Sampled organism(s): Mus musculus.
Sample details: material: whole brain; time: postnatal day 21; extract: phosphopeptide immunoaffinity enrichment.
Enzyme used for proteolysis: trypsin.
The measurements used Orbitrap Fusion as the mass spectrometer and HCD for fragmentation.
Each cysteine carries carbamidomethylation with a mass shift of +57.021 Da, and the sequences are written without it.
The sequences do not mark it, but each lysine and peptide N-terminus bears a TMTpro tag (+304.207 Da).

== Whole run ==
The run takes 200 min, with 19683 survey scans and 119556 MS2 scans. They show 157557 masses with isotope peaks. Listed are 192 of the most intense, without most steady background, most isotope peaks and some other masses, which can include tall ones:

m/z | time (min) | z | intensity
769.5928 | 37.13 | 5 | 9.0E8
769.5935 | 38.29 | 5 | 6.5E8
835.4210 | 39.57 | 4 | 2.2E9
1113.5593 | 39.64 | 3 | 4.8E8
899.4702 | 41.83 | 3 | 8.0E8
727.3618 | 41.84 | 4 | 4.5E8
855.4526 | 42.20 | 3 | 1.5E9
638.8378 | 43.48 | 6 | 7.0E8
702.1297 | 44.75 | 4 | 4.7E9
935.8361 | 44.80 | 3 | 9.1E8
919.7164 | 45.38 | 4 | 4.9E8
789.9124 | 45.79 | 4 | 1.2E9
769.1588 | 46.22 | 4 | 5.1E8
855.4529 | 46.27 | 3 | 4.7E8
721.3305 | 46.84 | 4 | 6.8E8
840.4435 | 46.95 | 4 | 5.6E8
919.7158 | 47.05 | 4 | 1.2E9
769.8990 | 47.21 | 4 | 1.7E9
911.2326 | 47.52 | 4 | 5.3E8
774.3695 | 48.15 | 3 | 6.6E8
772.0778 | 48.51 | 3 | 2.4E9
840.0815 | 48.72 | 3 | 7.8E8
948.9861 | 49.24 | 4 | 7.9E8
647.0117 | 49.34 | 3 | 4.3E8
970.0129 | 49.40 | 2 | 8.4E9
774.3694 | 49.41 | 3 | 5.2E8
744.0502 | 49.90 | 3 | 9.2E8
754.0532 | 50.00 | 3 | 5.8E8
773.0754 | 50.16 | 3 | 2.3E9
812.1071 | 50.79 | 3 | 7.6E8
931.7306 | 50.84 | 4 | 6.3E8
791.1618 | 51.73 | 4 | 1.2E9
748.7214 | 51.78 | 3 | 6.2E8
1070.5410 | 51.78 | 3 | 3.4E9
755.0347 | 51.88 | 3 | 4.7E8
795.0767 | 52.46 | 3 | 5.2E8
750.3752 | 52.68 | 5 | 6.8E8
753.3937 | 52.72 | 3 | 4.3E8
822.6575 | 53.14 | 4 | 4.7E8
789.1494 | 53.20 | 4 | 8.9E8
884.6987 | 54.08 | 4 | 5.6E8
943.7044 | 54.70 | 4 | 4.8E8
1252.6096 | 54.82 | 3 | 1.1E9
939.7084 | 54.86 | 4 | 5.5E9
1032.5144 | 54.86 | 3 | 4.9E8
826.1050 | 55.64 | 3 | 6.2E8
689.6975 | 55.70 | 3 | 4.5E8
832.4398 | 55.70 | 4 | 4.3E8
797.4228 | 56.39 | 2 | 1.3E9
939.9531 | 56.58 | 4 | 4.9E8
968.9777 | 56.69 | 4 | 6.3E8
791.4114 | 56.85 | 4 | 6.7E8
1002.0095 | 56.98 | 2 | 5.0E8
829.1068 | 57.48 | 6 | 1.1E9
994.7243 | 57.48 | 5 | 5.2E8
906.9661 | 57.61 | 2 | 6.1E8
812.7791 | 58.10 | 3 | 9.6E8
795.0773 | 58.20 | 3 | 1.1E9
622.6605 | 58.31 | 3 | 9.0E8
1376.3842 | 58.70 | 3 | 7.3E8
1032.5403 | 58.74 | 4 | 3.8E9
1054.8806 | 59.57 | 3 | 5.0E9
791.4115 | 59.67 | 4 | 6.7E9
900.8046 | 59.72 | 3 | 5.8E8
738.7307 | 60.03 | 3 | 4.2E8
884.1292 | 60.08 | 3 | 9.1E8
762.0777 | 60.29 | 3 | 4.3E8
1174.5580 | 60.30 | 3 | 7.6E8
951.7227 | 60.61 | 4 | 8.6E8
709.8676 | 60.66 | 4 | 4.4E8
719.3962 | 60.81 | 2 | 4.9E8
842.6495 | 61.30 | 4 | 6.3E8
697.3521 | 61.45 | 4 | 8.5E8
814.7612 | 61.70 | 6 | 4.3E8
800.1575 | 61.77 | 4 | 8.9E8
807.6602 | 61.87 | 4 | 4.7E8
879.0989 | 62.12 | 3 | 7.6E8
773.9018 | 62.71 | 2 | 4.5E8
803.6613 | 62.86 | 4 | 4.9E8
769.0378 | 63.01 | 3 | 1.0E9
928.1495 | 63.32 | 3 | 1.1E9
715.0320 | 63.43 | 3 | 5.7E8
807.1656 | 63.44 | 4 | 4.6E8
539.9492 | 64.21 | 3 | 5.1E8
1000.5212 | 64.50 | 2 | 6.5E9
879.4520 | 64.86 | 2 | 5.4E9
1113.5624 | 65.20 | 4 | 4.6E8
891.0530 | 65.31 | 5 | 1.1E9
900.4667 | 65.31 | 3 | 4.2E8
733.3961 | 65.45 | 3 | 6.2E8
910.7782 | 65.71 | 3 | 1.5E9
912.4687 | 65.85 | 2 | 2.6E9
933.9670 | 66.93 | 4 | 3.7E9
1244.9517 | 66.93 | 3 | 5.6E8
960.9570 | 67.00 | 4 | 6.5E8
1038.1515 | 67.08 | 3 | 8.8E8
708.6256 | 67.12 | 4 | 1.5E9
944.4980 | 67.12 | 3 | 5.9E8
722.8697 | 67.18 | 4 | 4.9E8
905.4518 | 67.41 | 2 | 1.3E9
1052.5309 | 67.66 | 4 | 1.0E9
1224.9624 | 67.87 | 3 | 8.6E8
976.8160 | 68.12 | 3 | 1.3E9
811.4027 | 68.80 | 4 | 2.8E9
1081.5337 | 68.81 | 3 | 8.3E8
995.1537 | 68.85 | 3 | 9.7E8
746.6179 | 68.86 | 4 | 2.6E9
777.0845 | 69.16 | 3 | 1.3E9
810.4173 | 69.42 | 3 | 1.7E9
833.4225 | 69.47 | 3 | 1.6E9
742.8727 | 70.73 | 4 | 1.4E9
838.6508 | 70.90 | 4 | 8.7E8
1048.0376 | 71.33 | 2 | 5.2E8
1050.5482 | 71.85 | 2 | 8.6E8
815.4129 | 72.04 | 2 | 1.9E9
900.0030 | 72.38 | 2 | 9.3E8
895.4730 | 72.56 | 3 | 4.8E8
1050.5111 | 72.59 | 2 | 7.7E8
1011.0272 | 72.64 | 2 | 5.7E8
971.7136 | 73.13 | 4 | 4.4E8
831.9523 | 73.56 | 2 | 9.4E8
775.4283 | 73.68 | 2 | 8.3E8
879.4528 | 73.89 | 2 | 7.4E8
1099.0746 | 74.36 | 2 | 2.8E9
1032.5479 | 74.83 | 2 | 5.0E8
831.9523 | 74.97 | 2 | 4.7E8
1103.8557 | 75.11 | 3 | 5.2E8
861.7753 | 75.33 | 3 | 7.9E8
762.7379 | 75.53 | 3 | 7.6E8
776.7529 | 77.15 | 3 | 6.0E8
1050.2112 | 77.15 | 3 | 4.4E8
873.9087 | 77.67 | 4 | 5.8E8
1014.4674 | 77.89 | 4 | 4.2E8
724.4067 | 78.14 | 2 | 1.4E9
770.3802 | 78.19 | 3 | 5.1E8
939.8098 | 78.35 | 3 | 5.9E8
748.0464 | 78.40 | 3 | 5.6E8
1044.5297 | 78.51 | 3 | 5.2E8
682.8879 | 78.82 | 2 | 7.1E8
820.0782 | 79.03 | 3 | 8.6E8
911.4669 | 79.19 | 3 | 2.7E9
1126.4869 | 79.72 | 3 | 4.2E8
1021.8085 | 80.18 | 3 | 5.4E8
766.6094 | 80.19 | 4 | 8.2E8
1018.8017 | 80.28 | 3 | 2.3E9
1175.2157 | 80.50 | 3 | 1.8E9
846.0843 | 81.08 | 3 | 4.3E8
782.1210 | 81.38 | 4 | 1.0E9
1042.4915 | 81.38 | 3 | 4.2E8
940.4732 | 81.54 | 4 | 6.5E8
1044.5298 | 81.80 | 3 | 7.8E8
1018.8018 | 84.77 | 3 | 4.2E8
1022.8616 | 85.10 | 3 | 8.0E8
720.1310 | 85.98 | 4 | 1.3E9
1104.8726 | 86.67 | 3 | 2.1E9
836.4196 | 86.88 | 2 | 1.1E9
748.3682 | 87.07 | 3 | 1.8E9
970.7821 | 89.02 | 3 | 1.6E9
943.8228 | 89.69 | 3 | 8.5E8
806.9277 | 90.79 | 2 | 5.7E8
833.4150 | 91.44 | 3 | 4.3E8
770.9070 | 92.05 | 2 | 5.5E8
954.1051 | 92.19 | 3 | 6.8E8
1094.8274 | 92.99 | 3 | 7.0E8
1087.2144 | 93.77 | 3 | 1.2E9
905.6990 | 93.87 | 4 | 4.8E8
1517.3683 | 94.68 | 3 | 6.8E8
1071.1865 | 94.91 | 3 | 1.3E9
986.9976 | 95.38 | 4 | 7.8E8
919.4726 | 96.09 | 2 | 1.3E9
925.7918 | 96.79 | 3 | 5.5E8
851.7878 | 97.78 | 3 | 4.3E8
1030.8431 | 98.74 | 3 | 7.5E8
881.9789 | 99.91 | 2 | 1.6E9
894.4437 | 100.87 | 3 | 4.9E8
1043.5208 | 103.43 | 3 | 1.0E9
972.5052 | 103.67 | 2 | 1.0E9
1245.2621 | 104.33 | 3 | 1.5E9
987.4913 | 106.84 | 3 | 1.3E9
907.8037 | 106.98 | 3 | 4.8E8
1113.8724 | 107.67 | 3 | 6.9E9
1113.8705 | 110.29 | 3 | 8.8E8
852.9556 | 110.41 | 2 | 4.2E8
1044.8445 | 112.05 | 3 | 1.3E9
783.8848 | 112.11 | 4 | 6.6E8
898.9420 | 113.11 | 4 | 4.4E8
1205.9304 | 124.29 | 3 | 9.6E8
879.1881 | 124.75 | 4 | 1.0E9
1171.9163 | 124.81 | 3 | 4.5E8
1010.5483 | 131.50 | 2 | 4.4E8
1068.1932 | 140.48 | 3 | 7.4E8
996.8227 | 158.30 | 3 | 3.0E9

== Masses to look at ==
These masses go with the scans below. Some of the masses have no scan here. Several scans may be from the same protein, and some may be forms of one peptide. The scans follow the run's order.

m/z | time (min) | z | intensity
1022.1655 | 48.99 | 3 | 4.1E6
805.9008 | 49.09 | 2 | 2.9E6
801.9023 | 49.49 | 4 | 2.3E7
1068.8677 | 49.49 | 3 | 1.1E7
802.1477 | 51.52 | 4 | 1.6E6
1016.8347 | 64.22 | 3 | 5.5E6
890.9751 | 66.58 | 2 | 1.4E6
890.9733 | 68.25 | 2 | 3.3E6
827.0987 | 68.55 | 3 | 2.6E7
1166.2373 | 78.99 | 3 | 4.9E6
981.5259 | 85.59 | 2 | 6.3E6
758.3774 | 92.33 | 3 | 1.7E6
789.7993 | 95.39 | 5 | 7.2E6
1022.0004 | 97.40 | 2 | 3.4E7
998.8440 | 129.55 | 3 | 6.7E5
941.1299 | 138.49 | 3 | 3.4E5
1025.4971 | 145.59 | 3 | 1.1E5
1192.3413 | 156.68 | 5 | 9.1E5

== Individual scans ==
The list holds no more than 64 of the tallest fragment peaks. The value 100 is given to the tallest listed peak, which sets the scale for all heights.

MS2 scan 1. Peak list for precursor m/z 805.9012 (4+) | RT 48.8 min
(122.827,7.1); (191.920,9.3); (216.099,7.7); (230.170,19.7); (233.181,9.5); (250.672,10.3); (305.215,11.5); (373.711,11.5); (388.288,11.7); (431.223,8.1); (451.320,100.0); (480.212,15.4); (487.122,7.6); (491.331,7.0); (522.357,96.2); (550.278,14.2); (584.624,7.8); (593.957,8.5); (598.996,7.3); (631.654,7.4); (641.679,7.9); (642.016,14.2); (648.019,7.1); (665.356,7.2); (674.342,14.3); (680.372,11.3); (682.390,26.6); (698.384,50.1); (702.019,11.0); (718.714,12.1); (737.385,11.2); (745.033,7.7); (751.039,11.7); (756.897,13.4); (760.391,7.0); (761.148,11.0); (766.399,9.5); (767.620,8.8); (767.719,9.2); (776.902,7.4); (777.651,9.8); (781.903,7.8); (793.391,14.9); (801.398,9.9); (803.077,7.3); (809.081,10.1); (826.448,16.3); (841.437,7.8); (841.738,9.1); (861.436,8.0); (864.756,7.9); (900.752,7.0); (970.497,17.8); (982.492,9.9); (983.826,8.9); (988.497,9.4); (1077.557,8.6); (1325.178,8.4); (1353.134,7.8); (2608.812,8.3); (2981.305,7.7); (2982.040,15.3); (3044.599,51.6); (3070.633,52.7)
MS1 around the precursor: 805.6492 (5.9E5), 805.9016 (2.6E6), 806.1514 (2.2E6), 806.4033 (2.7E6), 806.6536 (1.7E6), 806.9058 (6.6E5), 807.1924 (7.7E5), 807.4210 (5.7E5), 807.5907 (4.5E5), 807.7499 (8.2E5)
Top hit: RS(+79.97)SEDKQEM(+15.99)LQTEGSQCAK 45%; or RSS(+79.97)EDKQEM(+15.99)LQTEGSQCAK 45%
The peaks do not settle the modification site.
Assigned peaks, taking the likeliest candidate: 451.320 is y1 | 522.357 is y2 | 682.390 is y3 | 480.212 is b5(2+) | 760.391 is b7(2+) | 550.278 is b8(3+) | 665.356 is y3-NH3 | 373.711 is b4-H3PO4(2+) | 861.436 is b5-H3PO4 | 431.223 is b5-H3PO4(2+) | 801.398 is parent-H2O(4+) | 305.215 is whole tag

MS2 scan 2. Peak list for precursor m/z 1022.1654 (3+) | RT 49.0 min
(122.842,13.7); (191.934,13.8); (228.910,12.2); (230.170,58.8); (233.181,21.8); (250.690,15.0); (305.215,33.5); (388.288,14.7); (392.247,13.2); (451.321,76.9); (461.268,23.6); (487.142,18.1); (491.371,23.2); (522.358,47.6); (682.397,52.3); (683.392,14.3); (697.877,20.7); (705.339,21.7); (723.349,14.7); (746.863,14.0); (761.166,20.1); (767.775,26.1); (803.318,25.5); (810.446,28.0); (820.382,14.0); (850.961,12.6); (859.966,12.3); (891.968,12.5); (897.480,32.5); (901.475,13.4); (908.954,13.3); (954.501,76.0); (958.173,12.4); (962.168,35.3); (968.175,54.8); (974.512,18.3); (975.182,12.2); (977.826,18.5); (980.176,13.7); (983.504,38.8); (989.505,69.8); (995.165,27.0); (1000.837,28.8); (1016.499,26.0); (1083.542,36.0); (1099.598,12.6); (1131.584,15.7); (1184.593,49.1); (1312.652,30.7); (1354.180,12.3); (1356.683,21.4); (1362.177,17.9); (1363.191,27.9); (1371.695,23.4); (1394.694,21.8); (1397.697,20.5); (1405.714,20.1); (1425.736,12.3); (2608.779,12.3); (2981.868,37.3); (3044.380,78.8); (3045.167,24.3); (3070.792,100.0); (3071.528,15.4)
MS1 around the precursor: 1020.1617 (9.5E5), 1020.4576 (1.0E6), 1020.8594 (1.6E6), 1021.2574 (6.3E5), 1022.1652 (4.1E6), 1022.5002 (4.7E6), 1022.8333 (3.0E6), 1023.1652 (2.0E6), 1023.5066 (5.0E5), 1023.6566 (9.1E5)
Top hit: SS(+79.97)EDKQEM(+15.99)LQTEGSQCAK 95%
Assigned peaks: 451.321 is y1 | 522.358 is y2 | 810.446 is y4 | 897.480 is y5 | 954.501 is y6 | 1083.542 is y7 | 1184.593 is y8 | 1312.652 is y9 | 1425.736 is y10 | 1131.584 is y14(2+) | 392.247 is b1 | 803.318 is b4 | 746.863 is b7(2+) | 820.382 is b8(2+) | 1099.598 is y14-CH4SO(2+) | 461.268 is b2-H3PO4 | 705.339 is b4-H3PO4 | 697.877 is b7-H3PO4(2+) | 891.968 is b10-H3PO4(2+) | 989.505 is parent-H3PO4(3+) | 1000.837 is parent-CH4SO(3+) | 1016.499 is parent-NH3(3+) | 305.215 is whole tag

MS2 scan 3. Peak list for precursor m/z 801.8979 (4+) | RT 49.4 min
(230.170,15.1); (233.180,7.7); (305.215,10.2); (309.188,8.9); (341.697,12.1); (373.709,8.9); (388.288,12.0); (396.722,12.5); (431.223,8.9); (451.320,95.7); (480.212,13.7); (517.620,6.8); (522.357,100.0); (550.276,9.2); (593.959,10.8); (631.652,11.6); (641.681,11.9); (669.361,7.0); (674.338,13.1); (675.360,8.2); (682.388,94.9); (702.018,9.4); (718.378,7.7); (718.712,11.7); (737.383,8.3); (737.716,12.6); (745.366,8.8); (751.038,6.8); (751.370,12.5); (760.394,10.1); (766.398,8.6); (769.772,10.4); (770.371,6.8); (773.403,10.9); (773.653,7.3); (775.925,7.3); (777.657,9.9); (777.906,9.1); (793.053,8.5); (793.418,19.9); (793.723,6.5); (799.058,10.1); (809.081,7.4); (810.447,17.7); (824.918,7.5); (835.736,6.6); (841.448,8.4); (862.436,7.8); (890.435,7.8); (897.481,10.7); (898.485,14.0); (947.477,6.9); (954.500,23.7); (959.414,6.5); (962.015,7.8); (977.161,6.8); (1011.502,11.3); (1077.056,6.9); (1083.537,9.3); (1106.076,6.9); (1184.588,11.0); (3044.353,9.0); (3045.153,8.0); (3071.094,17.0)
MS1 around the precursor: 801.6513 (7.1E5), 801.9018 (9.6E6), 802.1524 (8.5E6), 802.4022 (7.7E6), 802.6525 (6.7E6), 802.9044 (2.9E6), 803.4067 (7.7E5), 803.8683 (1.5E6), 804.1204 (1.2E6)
Relative to scan 2, the neutral mass is about 140.09 Da heavier. Recurring here: scan 2's y1, y2, y4, y5, y6, y7 and y8. Moved by the same mass, divided by the ion's charge: that scan's b8(2+) to 890.435 (b9(2+) here).
Top hit: RSS(+79.97)EDKQEMLQTEGSQCAK 55%; or RS(+79.97)SEDKQEMLQTEGSQCAK 45%
The peaks do not settle the modification site.
Assigned peaks, taking the likeliest candidate: 451.320 is y1 | 522.357 is y2 | 682.388 is y3 | 341.697 is y3(2+) | 810.447 is y4 | 897.481 is y5 | 954.500 is y6 | 1083.537 is y7 | 1184.588 is y8 | 959.414 is b5 | 480.212 is b5(2+) | 760.394 is b7(2+) | 824.918 is b8(2+) | 550.276 is b8(3+) | 890.435 is b9(2+) | 593.959 is b9(3+) | 631.652 is b10(3+) | 674.338 is b11(3+) | 751.038 is b13(3+) | 799.058 is b15(3+) | 793.418 is y4-NH3 | 770.371 is y11-NH3(2+) | 309.188 is b3-H3PO4(2+) | 373.709 is b4-H3PO4(2+) | 431.223 is b5-H3PO4(2+) | 775.925 is b8-H3PO4(2+) | 841.448 is b9-H3PO4(2+) | 962.015 is b11-H3PO4(2+) | 1077.056 is b13-H3PO4(2+) | 305.215 is whole tag | 751.370 is b13(3+)+i

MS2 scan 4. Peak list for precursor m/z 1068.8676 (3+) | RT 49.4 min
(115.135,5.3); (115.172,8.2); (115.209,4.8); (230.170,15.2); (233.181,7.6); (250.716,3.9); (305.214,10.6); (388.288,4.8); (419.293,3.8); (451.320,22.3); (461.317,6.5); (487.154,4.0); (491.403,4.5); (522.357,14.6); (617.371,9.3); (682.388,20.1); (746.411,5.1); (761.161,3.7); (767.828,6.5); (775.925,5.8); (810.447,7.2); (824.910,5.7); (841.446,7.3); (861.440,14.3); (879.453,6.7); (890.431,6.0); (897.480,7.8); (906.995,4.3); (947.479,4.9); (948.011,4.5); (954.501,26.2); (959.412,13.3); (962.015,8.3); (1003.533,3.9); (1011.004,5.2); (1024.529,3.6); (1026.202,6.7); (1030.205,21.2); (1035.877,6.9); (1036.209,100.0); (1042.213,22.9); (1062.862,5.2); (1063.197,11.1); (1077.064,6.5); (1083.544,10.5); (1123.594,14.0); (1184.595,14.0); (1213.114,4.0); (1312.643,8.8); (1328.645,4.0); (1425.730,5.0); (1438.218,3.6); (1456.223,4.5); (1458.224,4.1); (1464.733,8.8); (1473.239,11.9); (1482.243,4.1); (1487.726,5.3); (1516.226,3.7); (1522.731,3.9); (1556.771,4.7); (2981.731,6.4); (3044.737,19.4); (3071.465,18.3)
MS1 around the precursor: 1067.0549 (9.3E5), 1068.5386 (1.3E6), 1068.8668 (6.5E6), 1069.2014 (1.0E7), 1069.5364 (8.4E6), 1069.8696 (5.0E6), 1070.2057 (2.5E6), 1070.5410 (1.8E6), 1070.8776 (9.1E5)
Compared with scan 2, this peptide measures about 140.11 Da heavier. Shared peaks include scan 2's y2, y4, y5, y6, y7, y8, y9 and y10. Moved by the same mass, divided by the ion's charge: scan 2's b8(2+) to 890.431 (b9(2+) here).
Top hit: RSS(+79.97)EDKQEMLQTEGSQCAK 55%; or RS(+79.97)SEDKQEMLQTEGSQCAK 45%
The peaks do not settle the modification site.
Assigned peaks, taking the likeliest candidate: 451.320 is y1 | 522.357 is y2 | 682.388 is y3 | 810.447 is y4 | 897.480 is y5 | 954.501 is y6 | 1083.544 is y7 | 1184.595 is y8 | 1312.643 is y9 | 1425.730 is y10 | 1556.771 is y11 | 1123.594 is y14(2+) | 461.317 is b1 | 959.412 is b5 | 824.910 is b8(2+) | 890.431 is b9(2+) | 1011.004 is b11(2+) | 617.371 is b3-H3PO4 | 746.411 is b4-H3PO4 | 861.440 is b5-H3PO4 | 775.925 is b8-H3PO4(2+) | 841.446 is b9-H3PO4(2+) | 962.015 is b11-H3PO4(2+) | 1077.064 is b13-H3PO4(2+) | 1213.114 is b16-H3PO4(2+) | 1328.645 is b18-H3PO4(2+) | 1036.209 is parent-H3PO4(3+) | 1062.862 is parent-H2O(3+) | 1063.197 is parent-NH3(3+) | 305.214 is whole tag

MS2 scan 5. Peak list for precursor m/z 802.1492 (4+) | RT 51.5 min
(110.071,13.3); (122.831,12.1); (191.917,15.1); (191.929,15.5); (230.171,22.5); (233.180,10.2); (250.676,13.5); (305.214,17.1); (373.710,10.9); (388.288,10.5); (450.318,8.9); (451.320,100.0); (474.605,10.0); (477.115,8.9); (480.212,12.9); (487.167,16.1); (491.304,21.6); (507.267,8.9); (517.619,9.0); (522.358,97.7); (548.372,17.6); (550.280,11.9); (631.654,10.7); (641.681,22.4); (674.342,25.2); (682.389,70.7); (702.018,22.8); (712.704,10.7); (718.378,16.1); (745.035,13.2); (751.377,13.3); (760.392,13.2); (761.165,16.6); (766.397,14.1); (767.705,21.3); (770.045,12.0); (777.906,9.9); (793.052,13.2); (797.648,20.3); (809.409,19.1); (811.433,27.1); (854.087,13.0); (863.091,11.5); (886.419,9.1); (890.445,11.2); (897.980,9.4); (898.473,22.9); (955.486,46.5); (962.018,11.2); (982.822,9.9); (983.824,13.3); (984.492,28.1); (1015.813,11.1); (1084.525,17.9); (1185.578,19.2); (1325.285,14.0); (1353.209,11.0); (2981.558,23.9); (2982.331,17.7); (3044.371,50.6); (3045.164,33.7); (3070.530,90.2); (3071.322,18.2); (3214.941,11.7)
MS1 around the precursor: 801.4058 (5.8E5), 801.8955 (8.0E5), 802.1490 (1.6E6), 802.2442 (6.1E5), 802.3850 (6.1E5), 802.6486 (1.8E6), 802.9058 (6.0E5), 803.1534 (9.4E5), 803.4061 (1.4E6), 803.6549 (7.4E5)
Top hit: RS(+79.97)SEDKQEMLQTEGSQ(+0.98)CAK 90%
Assigned peaks: 451.320 is y1 | 522.358 is y2 | 682.389 is y3 | 811.433 is y4 | 898.473 is y5 | 955.486 is y6 | 1084.525 is y7 | 1185.578 is y8 | 480.212 is b5(2+) | 760.392 is b7(2+) | 507.267 is b7(3+) | 550.280 is b8(3+) | 890.445 is b9(2+) | 631.654 is b10(3+) | 674.342 is b11(3+) | 770.045 is b14(3+) | 373.710 is b4-H3PO4(2+) | 897.980 is b10-H3PO4(2+) | 962.018 is b11-H3PO4(2+) | 797.648 is parent-H2O(4+) | 305.214 is whole tag

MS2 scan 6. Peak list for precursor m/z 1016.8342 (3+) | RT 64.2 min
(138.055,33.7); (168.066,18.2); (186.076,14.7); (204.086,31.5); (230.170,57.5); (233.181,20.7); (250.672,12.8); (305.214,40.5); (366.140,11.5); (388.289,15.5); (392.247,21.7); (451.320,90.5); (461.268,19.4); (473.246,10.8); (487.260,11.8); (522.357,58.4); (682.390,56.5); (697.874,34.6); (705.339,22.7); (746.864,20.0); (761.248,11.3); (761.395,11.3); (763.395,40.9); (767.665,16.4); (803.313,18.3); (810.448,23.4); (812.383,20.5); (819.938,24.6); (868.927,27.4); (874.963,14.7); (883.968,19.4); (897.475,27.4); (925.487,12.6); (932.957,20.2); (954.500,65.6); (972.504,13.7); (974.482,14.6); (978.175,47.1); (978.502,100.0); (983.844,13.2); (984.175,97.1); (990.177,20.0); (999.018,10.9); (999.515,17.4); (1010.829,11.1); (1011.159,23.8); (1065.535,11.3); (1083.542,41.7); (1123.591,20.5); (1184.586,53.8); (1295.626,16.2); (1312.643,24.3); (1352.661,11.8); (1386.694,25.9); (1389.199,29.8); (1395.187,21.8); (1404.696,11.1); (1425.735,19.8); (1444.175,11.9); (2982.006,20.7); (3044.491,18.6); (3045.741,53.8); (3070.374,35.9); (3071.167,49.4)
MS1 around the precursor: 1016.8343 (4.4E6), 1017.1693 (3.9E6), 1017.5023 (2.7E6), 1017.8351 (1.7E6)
Relative to scan 2, this peptide measures about 15.99 Da lighter. The peaks in common include scan 2's y2, y4, y5, y6, y7, y8, y9 and y10. Moved by the same mass, divided by the ion's charge: that scan's b8(2+) to 812.383, y14(2+) to 1123.591.
Top hit: SS(+79.97)EDKQEMLQTEGSQCAK 90%; or S(+79.97)SEDKQEMLQTEGSQCAK 5%
The peaks do not settle the modification site.
Assigned peaks, taking the likeliest candidate: 451.320 is y1 | 522.357 is y2 | 682.390 is y3 | 810.448 is y4 | 897.475 is y5 | 954.500 is y6 | 1083.542 is y7 | 1184.586 is y8 | 1312.643 is y9 | 1425.735 is y10 | 1123.591 is y14(2+) | 392.247 is b1 | 803.313 is b4 | 746.864 is b7(2+) | 812.383 is b8(2+) | 868.927 is b9(2+) | 932.957 is b10(2+) | 1065.535 is y7-H2O | 1295.626 is y9-NH3 | 461.268 is b2-H3PO4 | 705.339 is b4-H3PO4 | 697.874 is b7-H3PO4(2+) | 763.395 is b8-H3PO4(2+) | 819.938 is b9-H3PO4(2+) | 883.968 is b10-H3PO4(2+) | 974.482 is b11-H2O(2+) | 999.018 is b12-H3PO4(2+) | 984.175 is parent-H3PO4(3+) | 1010.829 is parent-H2O(3+) | 1011.159 is parent-NH3(3+) | 305.214 is whole tag | 999.515 is b12-H3PO4(2+)+i

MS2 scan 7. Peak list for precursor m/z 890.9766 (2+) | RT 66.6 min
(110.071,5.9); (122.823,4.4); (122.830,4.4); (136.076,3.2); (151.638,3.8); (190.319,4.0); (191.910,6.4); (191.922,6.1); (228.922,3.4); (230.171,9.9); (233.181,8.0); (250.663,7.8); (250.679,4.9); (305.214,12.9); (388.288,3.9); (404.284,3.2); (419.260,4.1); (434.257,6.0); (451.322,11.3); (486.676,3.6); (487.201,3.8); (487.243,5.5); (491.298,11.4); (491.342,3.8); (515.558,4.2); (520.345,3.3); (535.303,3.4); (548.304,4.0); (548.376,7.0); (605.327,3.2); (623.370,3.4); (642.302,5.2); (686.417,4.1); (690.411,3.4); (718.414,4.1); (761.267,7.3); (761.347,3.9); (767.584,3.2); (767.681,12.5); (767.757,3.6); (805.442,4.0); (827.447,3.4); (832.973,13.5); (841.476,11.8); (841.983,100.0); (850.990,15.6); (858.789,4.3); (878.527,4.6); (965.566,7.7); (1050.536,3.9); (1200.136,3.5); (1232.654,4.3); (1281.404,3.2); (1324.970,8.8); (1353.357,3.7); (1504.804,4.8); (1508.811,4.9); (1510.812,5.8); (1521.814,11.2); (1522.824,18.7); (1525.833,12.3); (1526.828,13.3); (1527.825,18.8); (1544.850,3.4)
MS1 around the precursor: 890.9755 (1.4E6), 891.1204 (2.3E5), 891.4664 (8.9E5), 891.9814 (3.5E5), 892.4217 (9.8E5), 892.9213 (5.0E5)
Top hit: NEGLSSGTLS(+79.97)K 90%
Assigned peaks: 451.322 is y1 | 419.260 is b1 | 548.304 is b2 | 605.327 is b3 | 718.414 is b4 | 805.442 is b5 | 1050.536 is b8 | 520.345 is y2-H3PO4 | 878.527 is y6-H3PO4 | 965.566 is y7-H3PO4 | 1232.654 is b10-H3PO4 | 690.411 is a4 | 841.983 is parent-H3PO4(2+) | 305.214 is whole tag

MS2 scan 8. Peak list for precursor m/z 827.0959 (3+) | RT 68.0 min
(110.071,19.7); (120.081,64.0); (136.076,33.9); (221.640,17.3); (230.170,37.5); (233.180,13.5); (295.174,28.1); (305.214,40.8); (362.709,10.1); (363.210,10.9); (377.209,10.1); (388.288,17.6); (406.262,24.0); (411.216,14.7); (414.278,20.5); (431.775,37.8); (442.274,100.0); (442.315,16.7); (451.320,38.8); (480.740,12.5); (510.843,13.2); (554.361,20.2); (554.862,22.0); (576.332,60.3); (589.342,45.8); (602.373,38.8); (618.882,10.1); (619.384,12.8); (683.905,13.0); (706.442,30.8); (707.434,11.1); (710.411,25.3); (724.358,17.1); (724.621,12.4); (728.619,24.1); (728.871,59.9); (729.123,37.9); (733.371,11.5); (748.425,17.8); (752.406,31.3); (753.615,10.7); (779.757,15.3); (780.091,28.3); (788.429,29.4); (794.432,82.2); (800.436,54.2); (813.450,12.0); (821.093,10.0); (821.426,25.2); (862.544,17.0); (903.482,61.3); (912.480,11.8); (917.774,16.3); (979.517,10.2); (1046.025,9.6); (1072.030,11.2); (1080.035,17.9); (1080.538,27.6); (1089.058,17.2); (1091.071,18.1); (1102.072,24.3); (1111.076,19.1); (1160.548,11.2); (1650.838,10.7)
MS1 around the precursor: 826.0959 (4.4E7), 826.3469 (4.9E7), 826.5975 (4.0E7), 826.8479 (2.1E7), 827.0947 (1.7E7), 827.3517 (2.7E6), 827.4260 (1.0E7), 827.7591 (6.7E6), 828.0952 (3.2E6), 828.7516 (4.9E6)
Top hit: TTS(+79.97)PSSDTDLLDRPASK 85%; or TT(+79.97)SPSSDTDLLDRPASK 5%
The peaks do not settle the modification site.
Assigned peaks, taking the likeliest candidate: 451.320 is y1 | 706.442 is y4 | 862.544 is y5 | 431.775 is y5(2+) | 602.373 is y8(2+) | 710.411 is y10(2+) | 903.482 is y14(2+) | 406.262 is b1 | 576.332 is b3-H3PO4 | 794.432 is parent-H3PO4(3+) | 821.093 is parent-H2O(3+) | 305.214 is whole tag | 821.426 is parent-H2O(3+)+i

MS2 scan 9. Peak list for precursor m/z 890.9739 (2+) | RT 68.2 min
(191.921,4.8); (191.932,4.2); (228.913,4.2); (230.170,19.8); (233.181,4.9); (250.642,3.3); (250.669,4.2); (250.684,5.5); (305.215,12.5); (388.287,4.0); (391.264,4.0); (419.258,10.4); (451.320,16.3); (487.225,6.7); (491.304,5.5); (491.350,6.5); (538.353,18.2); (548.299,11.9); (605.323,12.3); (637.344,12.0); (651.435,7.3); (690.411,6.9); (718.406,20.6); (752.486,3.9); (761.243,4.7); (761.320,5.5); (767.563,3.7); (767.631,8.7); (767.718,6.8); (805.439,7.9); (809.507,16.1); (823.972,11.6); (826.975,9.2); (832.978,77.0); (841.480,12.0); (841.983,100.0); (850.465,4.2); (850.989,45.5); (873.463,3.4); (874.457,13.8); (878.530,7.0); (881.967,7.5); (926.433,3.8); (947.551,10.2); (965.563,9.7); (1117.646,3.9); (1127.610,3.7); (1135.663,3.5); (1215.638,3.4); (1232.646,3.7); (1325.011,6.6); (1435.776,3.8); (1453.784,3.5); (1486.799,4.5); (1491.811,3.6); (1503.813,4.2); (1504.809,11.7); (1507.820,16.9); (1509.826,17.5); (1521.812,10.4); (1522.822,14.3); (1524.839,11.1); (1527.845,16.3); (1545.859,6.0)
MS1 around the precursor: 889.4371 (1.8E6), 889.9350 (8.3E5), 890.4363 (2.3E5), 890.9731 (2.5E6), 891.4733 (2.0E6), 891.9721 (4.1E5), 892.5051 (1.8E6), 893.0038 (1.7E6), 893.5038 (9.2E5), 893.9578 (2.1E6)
Same precursor as scan 7, but 2 min later. A modification may sit on another residue here, which would move the fragments between the two sites. Recurring here: scan 7's b1, b2, b3, b4, b5 and y1.
Top hit: NEGLSS(+79.97)GTLSK 99%
Assigned peaks: 451.320 is y1 | 538.353 is y2 | 651.435 is y3 | 752.486 is y4 | 809.507 is y5 | 419.258 is b1 | 548.299 is b2 | 605.323 is b3 | 718.406 is b4 | 805.439 is b5 | 878.530 is y6-H3PO4 | 965.563 is y7-H3PO4 | 1135.663 is y9-H3PO4 | 1215.638 is y9-H2O | 874.457 is b6-H3PO4 | 1232.646 is b10-H3PO4 | 391.264 is a1 | 690.411 is a4 | 841.983 is parent-H3PO4(2+) | 881.967 is parent-H2O(2+) | 305.215 is whole tag

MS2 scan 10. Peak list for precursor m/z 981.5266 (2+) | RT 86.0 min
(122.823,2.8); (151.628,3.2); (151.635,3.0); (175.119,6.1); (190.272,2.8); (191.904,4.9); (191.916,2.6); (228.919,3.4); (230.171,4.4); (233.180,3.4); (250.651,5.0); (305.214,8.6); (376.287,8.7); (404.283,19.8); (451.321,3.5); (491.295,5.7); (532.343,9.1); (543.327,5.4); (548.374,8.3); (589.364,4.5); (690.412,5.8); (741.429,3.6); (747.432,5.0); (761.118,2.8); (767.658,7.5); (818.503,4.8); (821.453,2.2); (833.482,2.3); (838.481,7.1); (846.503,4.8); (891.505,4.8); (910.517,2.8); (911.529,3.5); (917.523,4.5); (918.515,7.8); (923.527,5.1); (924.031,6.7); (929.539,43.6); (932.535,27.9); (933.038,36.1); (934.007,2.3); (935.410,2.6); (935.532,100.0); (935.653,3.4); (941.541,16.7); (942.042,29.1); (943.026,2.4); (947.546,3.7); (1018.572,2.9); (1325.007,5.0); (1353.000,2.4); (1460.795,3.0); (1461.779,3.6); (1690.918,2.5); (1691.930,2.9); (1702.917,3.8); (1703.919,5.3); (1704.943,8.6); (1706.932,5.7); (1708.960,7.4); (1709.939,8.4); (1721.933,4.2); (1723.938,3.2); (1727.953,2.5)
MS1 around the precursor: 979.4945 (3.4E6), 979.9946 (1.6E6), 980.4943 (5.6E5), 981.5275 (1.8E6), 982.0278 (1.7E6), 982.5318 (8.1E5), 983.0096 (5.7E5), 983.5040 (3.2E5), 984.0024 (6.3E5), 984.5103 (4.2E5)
Top hit: VQGTGVT(+79.97)PPPTPLGTR 99%
Assigned peaks: 175.119 is y1 | 543.327 is y5 | 741.429 is y7 | 838.481 is y8 | 935.532 is y9 | 404.283 is b1 | 532.343 is b2 | 589.364 is b3 | 690.412 is b4 | 747.432 is b5 | 846.503 is b6 | 821.453 is y8-NH3 | 917.523 is y9-H2O | 918.515 is y9-NH3 | 1018.572 is y10-H3PO4 | 1460.795 is y15-H3PO4 | 929.539 is b7-H3PO4 | 376.287 is a1 | 818.503 is a6 | 932.535 is parent-H3PO4(2+) | 305.214 is whole tag | 933.038 is parent-H3PO4(2+)+i

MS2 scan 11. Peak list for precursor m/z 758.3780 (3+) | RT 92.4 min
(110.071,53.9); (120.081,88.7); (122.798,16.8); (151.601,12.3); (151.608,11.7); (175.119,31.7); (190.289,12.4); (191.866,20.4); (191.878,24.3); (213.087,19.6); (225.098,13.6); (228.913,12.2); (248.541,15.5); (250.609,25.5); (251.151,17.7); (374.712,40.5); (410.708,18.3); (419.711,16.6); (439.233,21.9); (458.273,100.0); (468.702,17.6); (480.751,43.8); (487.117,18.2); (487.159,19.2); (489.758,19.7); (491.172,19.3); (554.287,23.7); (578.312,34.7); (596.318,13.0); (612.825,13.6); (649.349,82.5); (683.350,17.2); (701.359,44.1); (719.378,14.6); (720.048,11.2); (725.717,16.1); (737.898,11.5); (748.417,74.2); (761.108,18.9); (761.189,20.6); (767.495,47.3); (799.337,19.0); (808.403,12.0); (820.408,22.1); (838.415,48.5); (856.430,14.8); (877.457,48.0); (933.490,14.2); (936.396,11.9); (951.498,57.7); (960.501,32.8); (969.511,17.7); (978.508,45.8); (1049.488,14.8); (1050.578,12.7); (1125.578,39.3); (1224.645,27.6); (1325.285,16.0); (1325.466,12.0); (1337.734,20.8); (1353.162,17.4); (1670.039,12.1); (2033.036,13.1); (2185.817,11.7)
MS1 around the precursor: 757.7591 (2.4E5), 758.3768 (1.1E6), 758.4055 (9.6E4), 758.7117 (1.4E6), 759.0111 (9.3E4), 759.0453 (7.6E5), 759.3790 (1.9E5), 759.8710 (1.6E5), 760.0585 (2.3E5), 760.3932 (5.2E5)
Top hit: TGDAVETFVLHSSS(+79.97)PSVR 85%; or TGDAVETFVLHSS(+79.97)SPSVR 5%; or TGDAVETFVLHS(+79.97)SSPSVR 5%
The peaks do not settle the modification site.
Assigned peaks, taking the likeliest candidate: 175.119 is y1 | 458.273 is y4 | 799.337 is y7 | 936.396 is y8 | 468.702 is y8(2+) | 1049.488 is y9 | 578.312 is b3 | 649.349 is b4 | 748.417 is b5 | 877.457 is b6 | 978.508 is b7 | 1125.578 is b8 | 1224.645 is b9 | 1337.734 is b10 | 737.898 is b11(2+) | 701.359 is y7-H3PO4 | 838.415 is y8-H3PO4 | 419.711 is y8-H3PO4(2+) | 951.498 is y9-H3PO4 | 1050.578 is y10-H3PO4 | 960.501 is b7-H2O | 725.717 is parent-H3PO4(3+) | 225.098 is HS internal | 251.151 is LH internal | 110.071 is immonium H | 120.081 is immonium F

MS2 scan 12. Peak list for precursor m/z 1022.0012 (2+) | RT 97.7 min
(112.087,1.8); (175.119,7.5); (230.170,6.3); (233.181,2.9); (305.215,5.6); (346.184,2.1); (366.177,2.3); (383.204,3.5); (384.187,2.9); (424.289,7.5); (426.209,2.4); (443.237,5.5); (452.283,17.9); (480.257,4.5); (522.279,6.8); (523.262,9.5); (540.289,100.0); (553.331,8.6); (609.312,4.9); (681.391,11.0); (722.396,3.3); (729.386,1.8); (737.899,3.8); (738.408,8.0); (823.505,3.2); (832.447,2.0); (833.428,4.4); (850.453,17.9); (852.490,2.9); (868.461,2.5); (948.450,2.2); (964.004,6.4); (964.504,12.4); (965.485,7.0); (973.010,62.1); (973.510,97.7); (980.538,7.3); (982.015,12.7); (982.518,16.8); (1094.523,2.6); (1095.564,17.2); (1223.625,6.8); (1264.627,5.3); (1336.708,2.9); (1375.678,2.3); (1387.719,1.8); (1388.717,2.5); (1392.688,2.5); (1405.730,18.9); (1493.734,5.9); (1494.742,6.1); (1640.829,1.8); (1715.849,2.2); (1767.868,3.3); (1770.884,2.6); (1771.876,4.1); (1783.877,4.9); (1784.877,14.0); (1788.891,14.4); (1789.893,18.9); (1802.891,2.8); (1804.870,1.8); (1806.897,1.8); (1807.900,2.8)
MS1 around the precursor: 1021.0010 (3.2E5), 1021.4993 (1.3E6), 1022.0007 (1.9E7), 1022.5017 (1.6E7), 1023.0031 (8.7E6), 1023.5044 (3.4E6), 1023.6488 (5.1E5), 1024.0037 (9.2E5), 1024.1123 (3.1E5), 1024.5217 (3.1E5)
Top hit: FTQGLEDQLS(+79.97)PPGNR 99%
Assigned peaks: 175.119 is y1 | 346.184 is y3 | 443.237 is y4 | 540.289 is y5 | 452.283 is b1 | 553.331 is b2 | 681.391 is b3 | 738.408 is b4 | 980.538 is b6 | 1095.564 is b7 | 1223.625 is b8 | 1336.708 is b9 | 426.209 is y4-NH3 | 523.262 is y5-NH3 | 609.312 is y6-H3PO4 | 722.396 is y7-H3PO4 | 850.453 is y8-H3PO4 | 965.485 is y9-H3PO4 | 1094.523 is y10-H3PO4 | 1264.627 is y12-H3PO4 | 1392.688 is y13-H3PO4 | 1493.734 is y14-H3PO4 | 1405.730 is b10-H3PO4 | 424.289 is a1 | 973.010 is parent-H3PO4(2+) | 366.177 is PPGN internal | 112.087 is immonium R-NH3 | 305.215 is whole tag | 973.510 is parent-H3PO4(2+)+i | 1494.742 is y14-H3PO4+i

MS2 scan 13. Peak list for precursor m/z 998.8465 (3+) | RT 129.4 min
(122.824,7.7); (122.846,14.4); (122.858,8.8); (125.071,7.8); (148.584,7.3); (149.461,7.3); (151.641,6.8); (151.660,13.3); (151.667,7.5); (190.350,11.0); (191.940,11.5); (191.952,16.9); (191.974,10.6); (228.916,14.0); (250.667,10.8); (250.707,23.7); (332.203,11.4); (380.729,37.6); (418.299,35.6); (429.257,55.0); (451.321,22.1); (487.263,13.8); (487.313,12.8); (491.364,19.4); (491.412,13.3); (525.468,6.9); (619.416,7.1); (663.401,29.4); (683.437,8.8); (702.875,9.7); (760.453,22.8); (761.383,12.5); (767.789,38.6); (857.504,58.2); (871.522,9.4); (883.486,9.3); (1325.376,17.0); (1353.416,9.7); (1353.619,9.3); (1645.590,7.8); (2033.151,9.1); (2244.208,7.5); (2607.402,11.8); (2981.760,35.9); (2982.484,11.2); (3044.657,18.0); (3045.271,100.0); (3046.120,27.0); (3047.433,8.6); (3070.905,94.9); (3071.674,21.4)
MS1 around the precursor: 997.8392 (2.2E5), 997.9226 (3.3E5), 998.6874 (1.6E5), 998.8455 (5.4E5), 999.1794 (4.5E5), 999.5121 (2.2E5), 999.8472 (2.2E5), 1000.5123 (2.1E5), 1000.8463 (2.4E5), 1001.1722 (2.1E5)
Top hit: LPPASTPTS(+79.97)PSSPGLS(+79.97)PVPPPDK 35%; or LPPASTPTS(+79.97)PSS(+79.97)PGLSPVPPPDK 15%; or LPPASTPTSPSS(+79.97)PGLS(+79.97)PVPPPDK 5%; or LPPASTPT(+79.97)SPSSPGLS(+79.97)PVPPPDK 5%
The peaks do not settle the modification site.
Assigned peaks, taking the likeliest candidate: 451.321 is y1 | 663.401 is y3 | 332.203 is y3(2+) | 760.453 is y4 | 380.729 is y4(2+) | 857.504 is y5 | 429.257 is y5(2+) | 418.299 is b1 | 683.437 is b4 | 871.522 is b6

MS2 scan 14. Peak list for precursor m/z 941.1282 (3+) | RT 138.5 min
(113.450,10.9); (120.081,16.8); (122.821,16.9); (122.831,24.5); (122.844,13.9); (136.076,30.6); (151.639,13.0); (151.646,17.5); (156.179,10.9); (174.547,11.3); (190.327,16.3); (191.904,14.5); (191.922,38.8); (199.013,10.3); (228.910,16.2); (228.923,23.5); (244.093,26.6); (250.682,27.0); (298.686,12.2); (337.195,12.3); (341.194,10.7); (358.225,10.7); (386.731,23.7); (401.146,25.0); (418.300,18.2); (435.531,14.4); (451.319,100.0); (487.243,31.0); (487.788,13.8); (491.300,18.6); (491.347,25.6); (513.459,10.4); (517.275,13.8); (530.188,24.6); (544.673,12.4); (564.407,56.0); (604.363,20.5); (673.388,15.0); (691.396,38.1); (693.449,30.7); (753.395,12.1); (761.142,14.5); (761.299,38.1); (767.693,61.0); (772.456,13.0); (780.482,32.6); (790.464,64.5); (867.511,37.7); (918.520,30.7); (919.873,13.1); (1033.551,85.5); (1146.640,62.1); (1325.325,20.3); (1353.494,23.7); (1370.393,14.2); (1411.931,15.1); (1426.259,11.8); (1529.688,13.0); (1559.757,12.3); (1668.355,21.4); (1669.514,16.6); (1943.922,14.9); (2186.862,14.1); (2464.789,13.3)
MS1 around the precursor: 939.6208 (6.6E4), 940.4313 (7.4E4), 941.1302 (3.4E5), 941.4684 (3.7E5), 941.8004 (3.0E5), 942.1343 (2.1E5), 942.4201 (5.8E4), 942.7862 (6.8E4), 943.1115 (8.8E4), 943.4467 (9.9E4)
Top hit: LGESVQDLSS(+79.97)FDEYSSELK 60%; or LGESVQDLS(+79.97)SFDEYSSELK 20%; or LGESVQDLSSFDEY(+79.97)SSELK 15%
The peaks do not settle the modification site.
Assigned peaks, taking the likeliest candidate: 451.319 is y1 | 564.407 is y2 | 693.449 is y3 | 780.482 is y4 | 867.511 is y5 | 418.300 is b1 | 604.363 is b3 | 691.396 is b4 | 790.464 is b5 | 918.520 is b6 | 1033.551 is b7 | 1146.640 is b8 | 673.388 is b4-H2O | 772.456 is b5-H2O | 1943.922 is b15-H3PO4 | 244.093 is QD internal | 120.081 is immonium F | 136.076 is immonium Y

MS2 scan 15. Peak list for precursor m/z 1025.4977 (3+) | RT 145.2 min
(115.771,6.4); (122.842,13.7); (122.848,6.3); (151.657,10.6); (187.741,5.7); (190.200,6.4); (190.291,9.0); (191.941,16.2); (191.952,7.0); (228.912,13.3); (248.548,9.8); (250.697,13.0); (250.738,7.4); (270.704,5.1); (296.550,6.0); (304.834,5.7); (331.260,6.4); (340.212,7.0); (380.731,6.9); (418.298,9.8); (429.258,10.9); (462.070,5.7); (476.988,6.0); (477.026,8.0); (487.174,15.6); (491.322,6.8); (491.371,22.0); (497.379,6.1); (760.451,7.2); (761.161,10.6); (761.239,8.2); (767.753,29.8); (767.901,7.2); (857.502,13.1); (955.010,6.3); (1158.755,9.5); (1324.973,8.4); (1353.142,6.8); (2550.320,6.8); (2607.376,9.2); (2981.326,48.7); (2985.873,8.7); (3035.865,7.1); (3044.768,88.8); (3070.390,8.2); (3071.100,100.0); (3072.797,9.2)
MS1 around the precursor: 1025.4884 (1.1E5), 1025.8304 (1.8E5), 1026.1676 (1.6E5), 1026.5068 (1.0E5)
Top hit: no reliable match

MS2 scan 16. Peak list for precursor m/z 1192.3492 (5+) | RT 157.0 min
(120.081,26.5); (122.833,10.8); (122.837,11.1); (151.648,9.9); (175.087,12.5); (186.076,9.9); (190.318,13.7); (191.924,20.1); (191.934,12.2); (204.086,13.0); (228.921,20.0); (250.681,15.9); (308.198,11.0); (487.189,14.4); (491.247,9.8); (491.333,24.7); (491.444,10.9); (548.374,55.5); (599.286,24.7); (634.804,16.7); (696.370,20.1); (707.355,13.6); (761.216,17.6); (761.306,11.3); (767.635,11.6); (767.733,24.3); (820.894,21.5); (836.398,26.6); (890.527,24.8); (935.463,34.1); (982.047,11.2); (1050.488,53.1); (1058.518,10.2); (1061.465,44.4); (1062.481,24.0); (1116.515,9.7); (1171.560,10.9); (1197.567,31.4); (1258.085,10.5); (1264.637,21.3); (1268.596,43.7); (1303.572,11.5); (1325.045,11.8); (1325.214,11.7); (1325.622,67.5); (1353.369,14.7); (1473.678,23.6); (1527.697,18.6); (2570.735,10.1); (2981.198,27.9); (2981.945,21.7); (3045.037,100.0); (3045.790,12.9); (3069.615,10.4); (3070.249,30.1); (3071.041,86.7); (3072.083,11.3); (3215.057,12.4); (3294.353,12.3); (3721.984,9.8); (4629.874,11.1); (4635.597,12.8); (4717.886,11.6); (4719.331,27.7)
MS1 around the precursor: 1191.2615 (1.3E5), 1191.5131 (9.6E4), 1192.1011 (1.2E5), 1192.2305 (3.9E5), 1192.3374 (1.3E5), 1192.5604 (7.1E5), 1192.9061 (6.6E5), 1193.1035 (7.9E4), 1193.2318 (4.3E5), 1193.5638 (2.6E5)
Top hit: unassigned

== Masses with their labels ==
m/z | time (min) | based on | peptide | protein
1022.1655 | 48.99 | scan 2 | SS(+79.97)EDKQEM(+15.99)LQTEGSQCAK | Atp6v1h
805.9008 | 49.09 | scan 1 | RS(+79.97)SEDKQEM(+15.99)LQTEGSQCAK (site uncertain) | Atp6v1h
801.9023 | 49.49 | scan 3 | RSS(+79.97)EDKQEMLQTEGSQCAK (site uncertain) | Atp6v1h
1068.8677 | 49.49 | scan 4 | RSS(+79.97)EDKQEMLQTEGSQCAK (site uncertain) | Atp6v1h
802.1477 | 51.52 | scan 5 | RS(+79.97)SEDKQEMLQTEGSQ(+0.98)CAK | Atp6v1h
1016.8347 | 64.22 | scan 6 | SS(+79.97)EDKQEMLQTEGSQCAK (site uncertain) | Atp6v1h
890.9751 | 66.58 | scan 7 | NEGLSSGTLS(+79.97)K | Trio
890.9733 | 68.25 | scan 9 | NEGLSS(+79.97)GTLSK | Trio
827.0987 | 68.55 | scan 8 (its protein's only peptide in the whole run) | TTS(+79.97)PSSDTDLLDRPASK (site uncertain) | Phf12 (rests on one peptide)
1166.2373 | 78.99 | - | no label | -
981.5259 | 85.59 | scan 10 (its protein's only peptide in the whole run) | VQGTGVT(+79.97)PPPTPLGTR | Pdxdc1 (rests on one peptide)
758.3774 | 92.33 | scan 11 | TGDAVETFVLHSSS(+79.97)PSVR (site uncertain) | Trio
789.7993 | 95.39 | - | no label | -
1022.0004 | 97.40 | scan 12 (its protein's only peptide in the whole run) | FTQGLEDQLS(+79.97)PPGNR | Dzank1 (rests on one peptide)
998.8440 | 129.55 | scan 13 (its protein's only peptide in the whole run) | LPPASTPTS(+79.97)PSSPGLS(+79.97)PVPPPDK (only a guess) | Ppp2r5b, if the peptide is right (rests on one peptide)
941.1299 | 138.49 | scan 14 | LGESVQDLSS(+79.97)FDEYSSELK (site uncertain) | Atp6v1h
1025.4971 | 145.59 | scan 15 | no label | -
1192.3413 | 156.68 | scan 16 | no label | -

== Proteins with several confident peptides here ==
- Scans 1, 2, 3, 4, 5, 6 and 14: 3 peptides of V-type proton ATPase subunit H (Atp6v1h, Q8BVE3). These scans cover residues 57-75 and 342-360 of its 483 residues.
- Scans 7, 9 and 11: 2 peptides of Triple functional domain protein (Trio, Q0KL02). These scans cover residues 1836-1846 and 2242-2259 of its 3102 residues.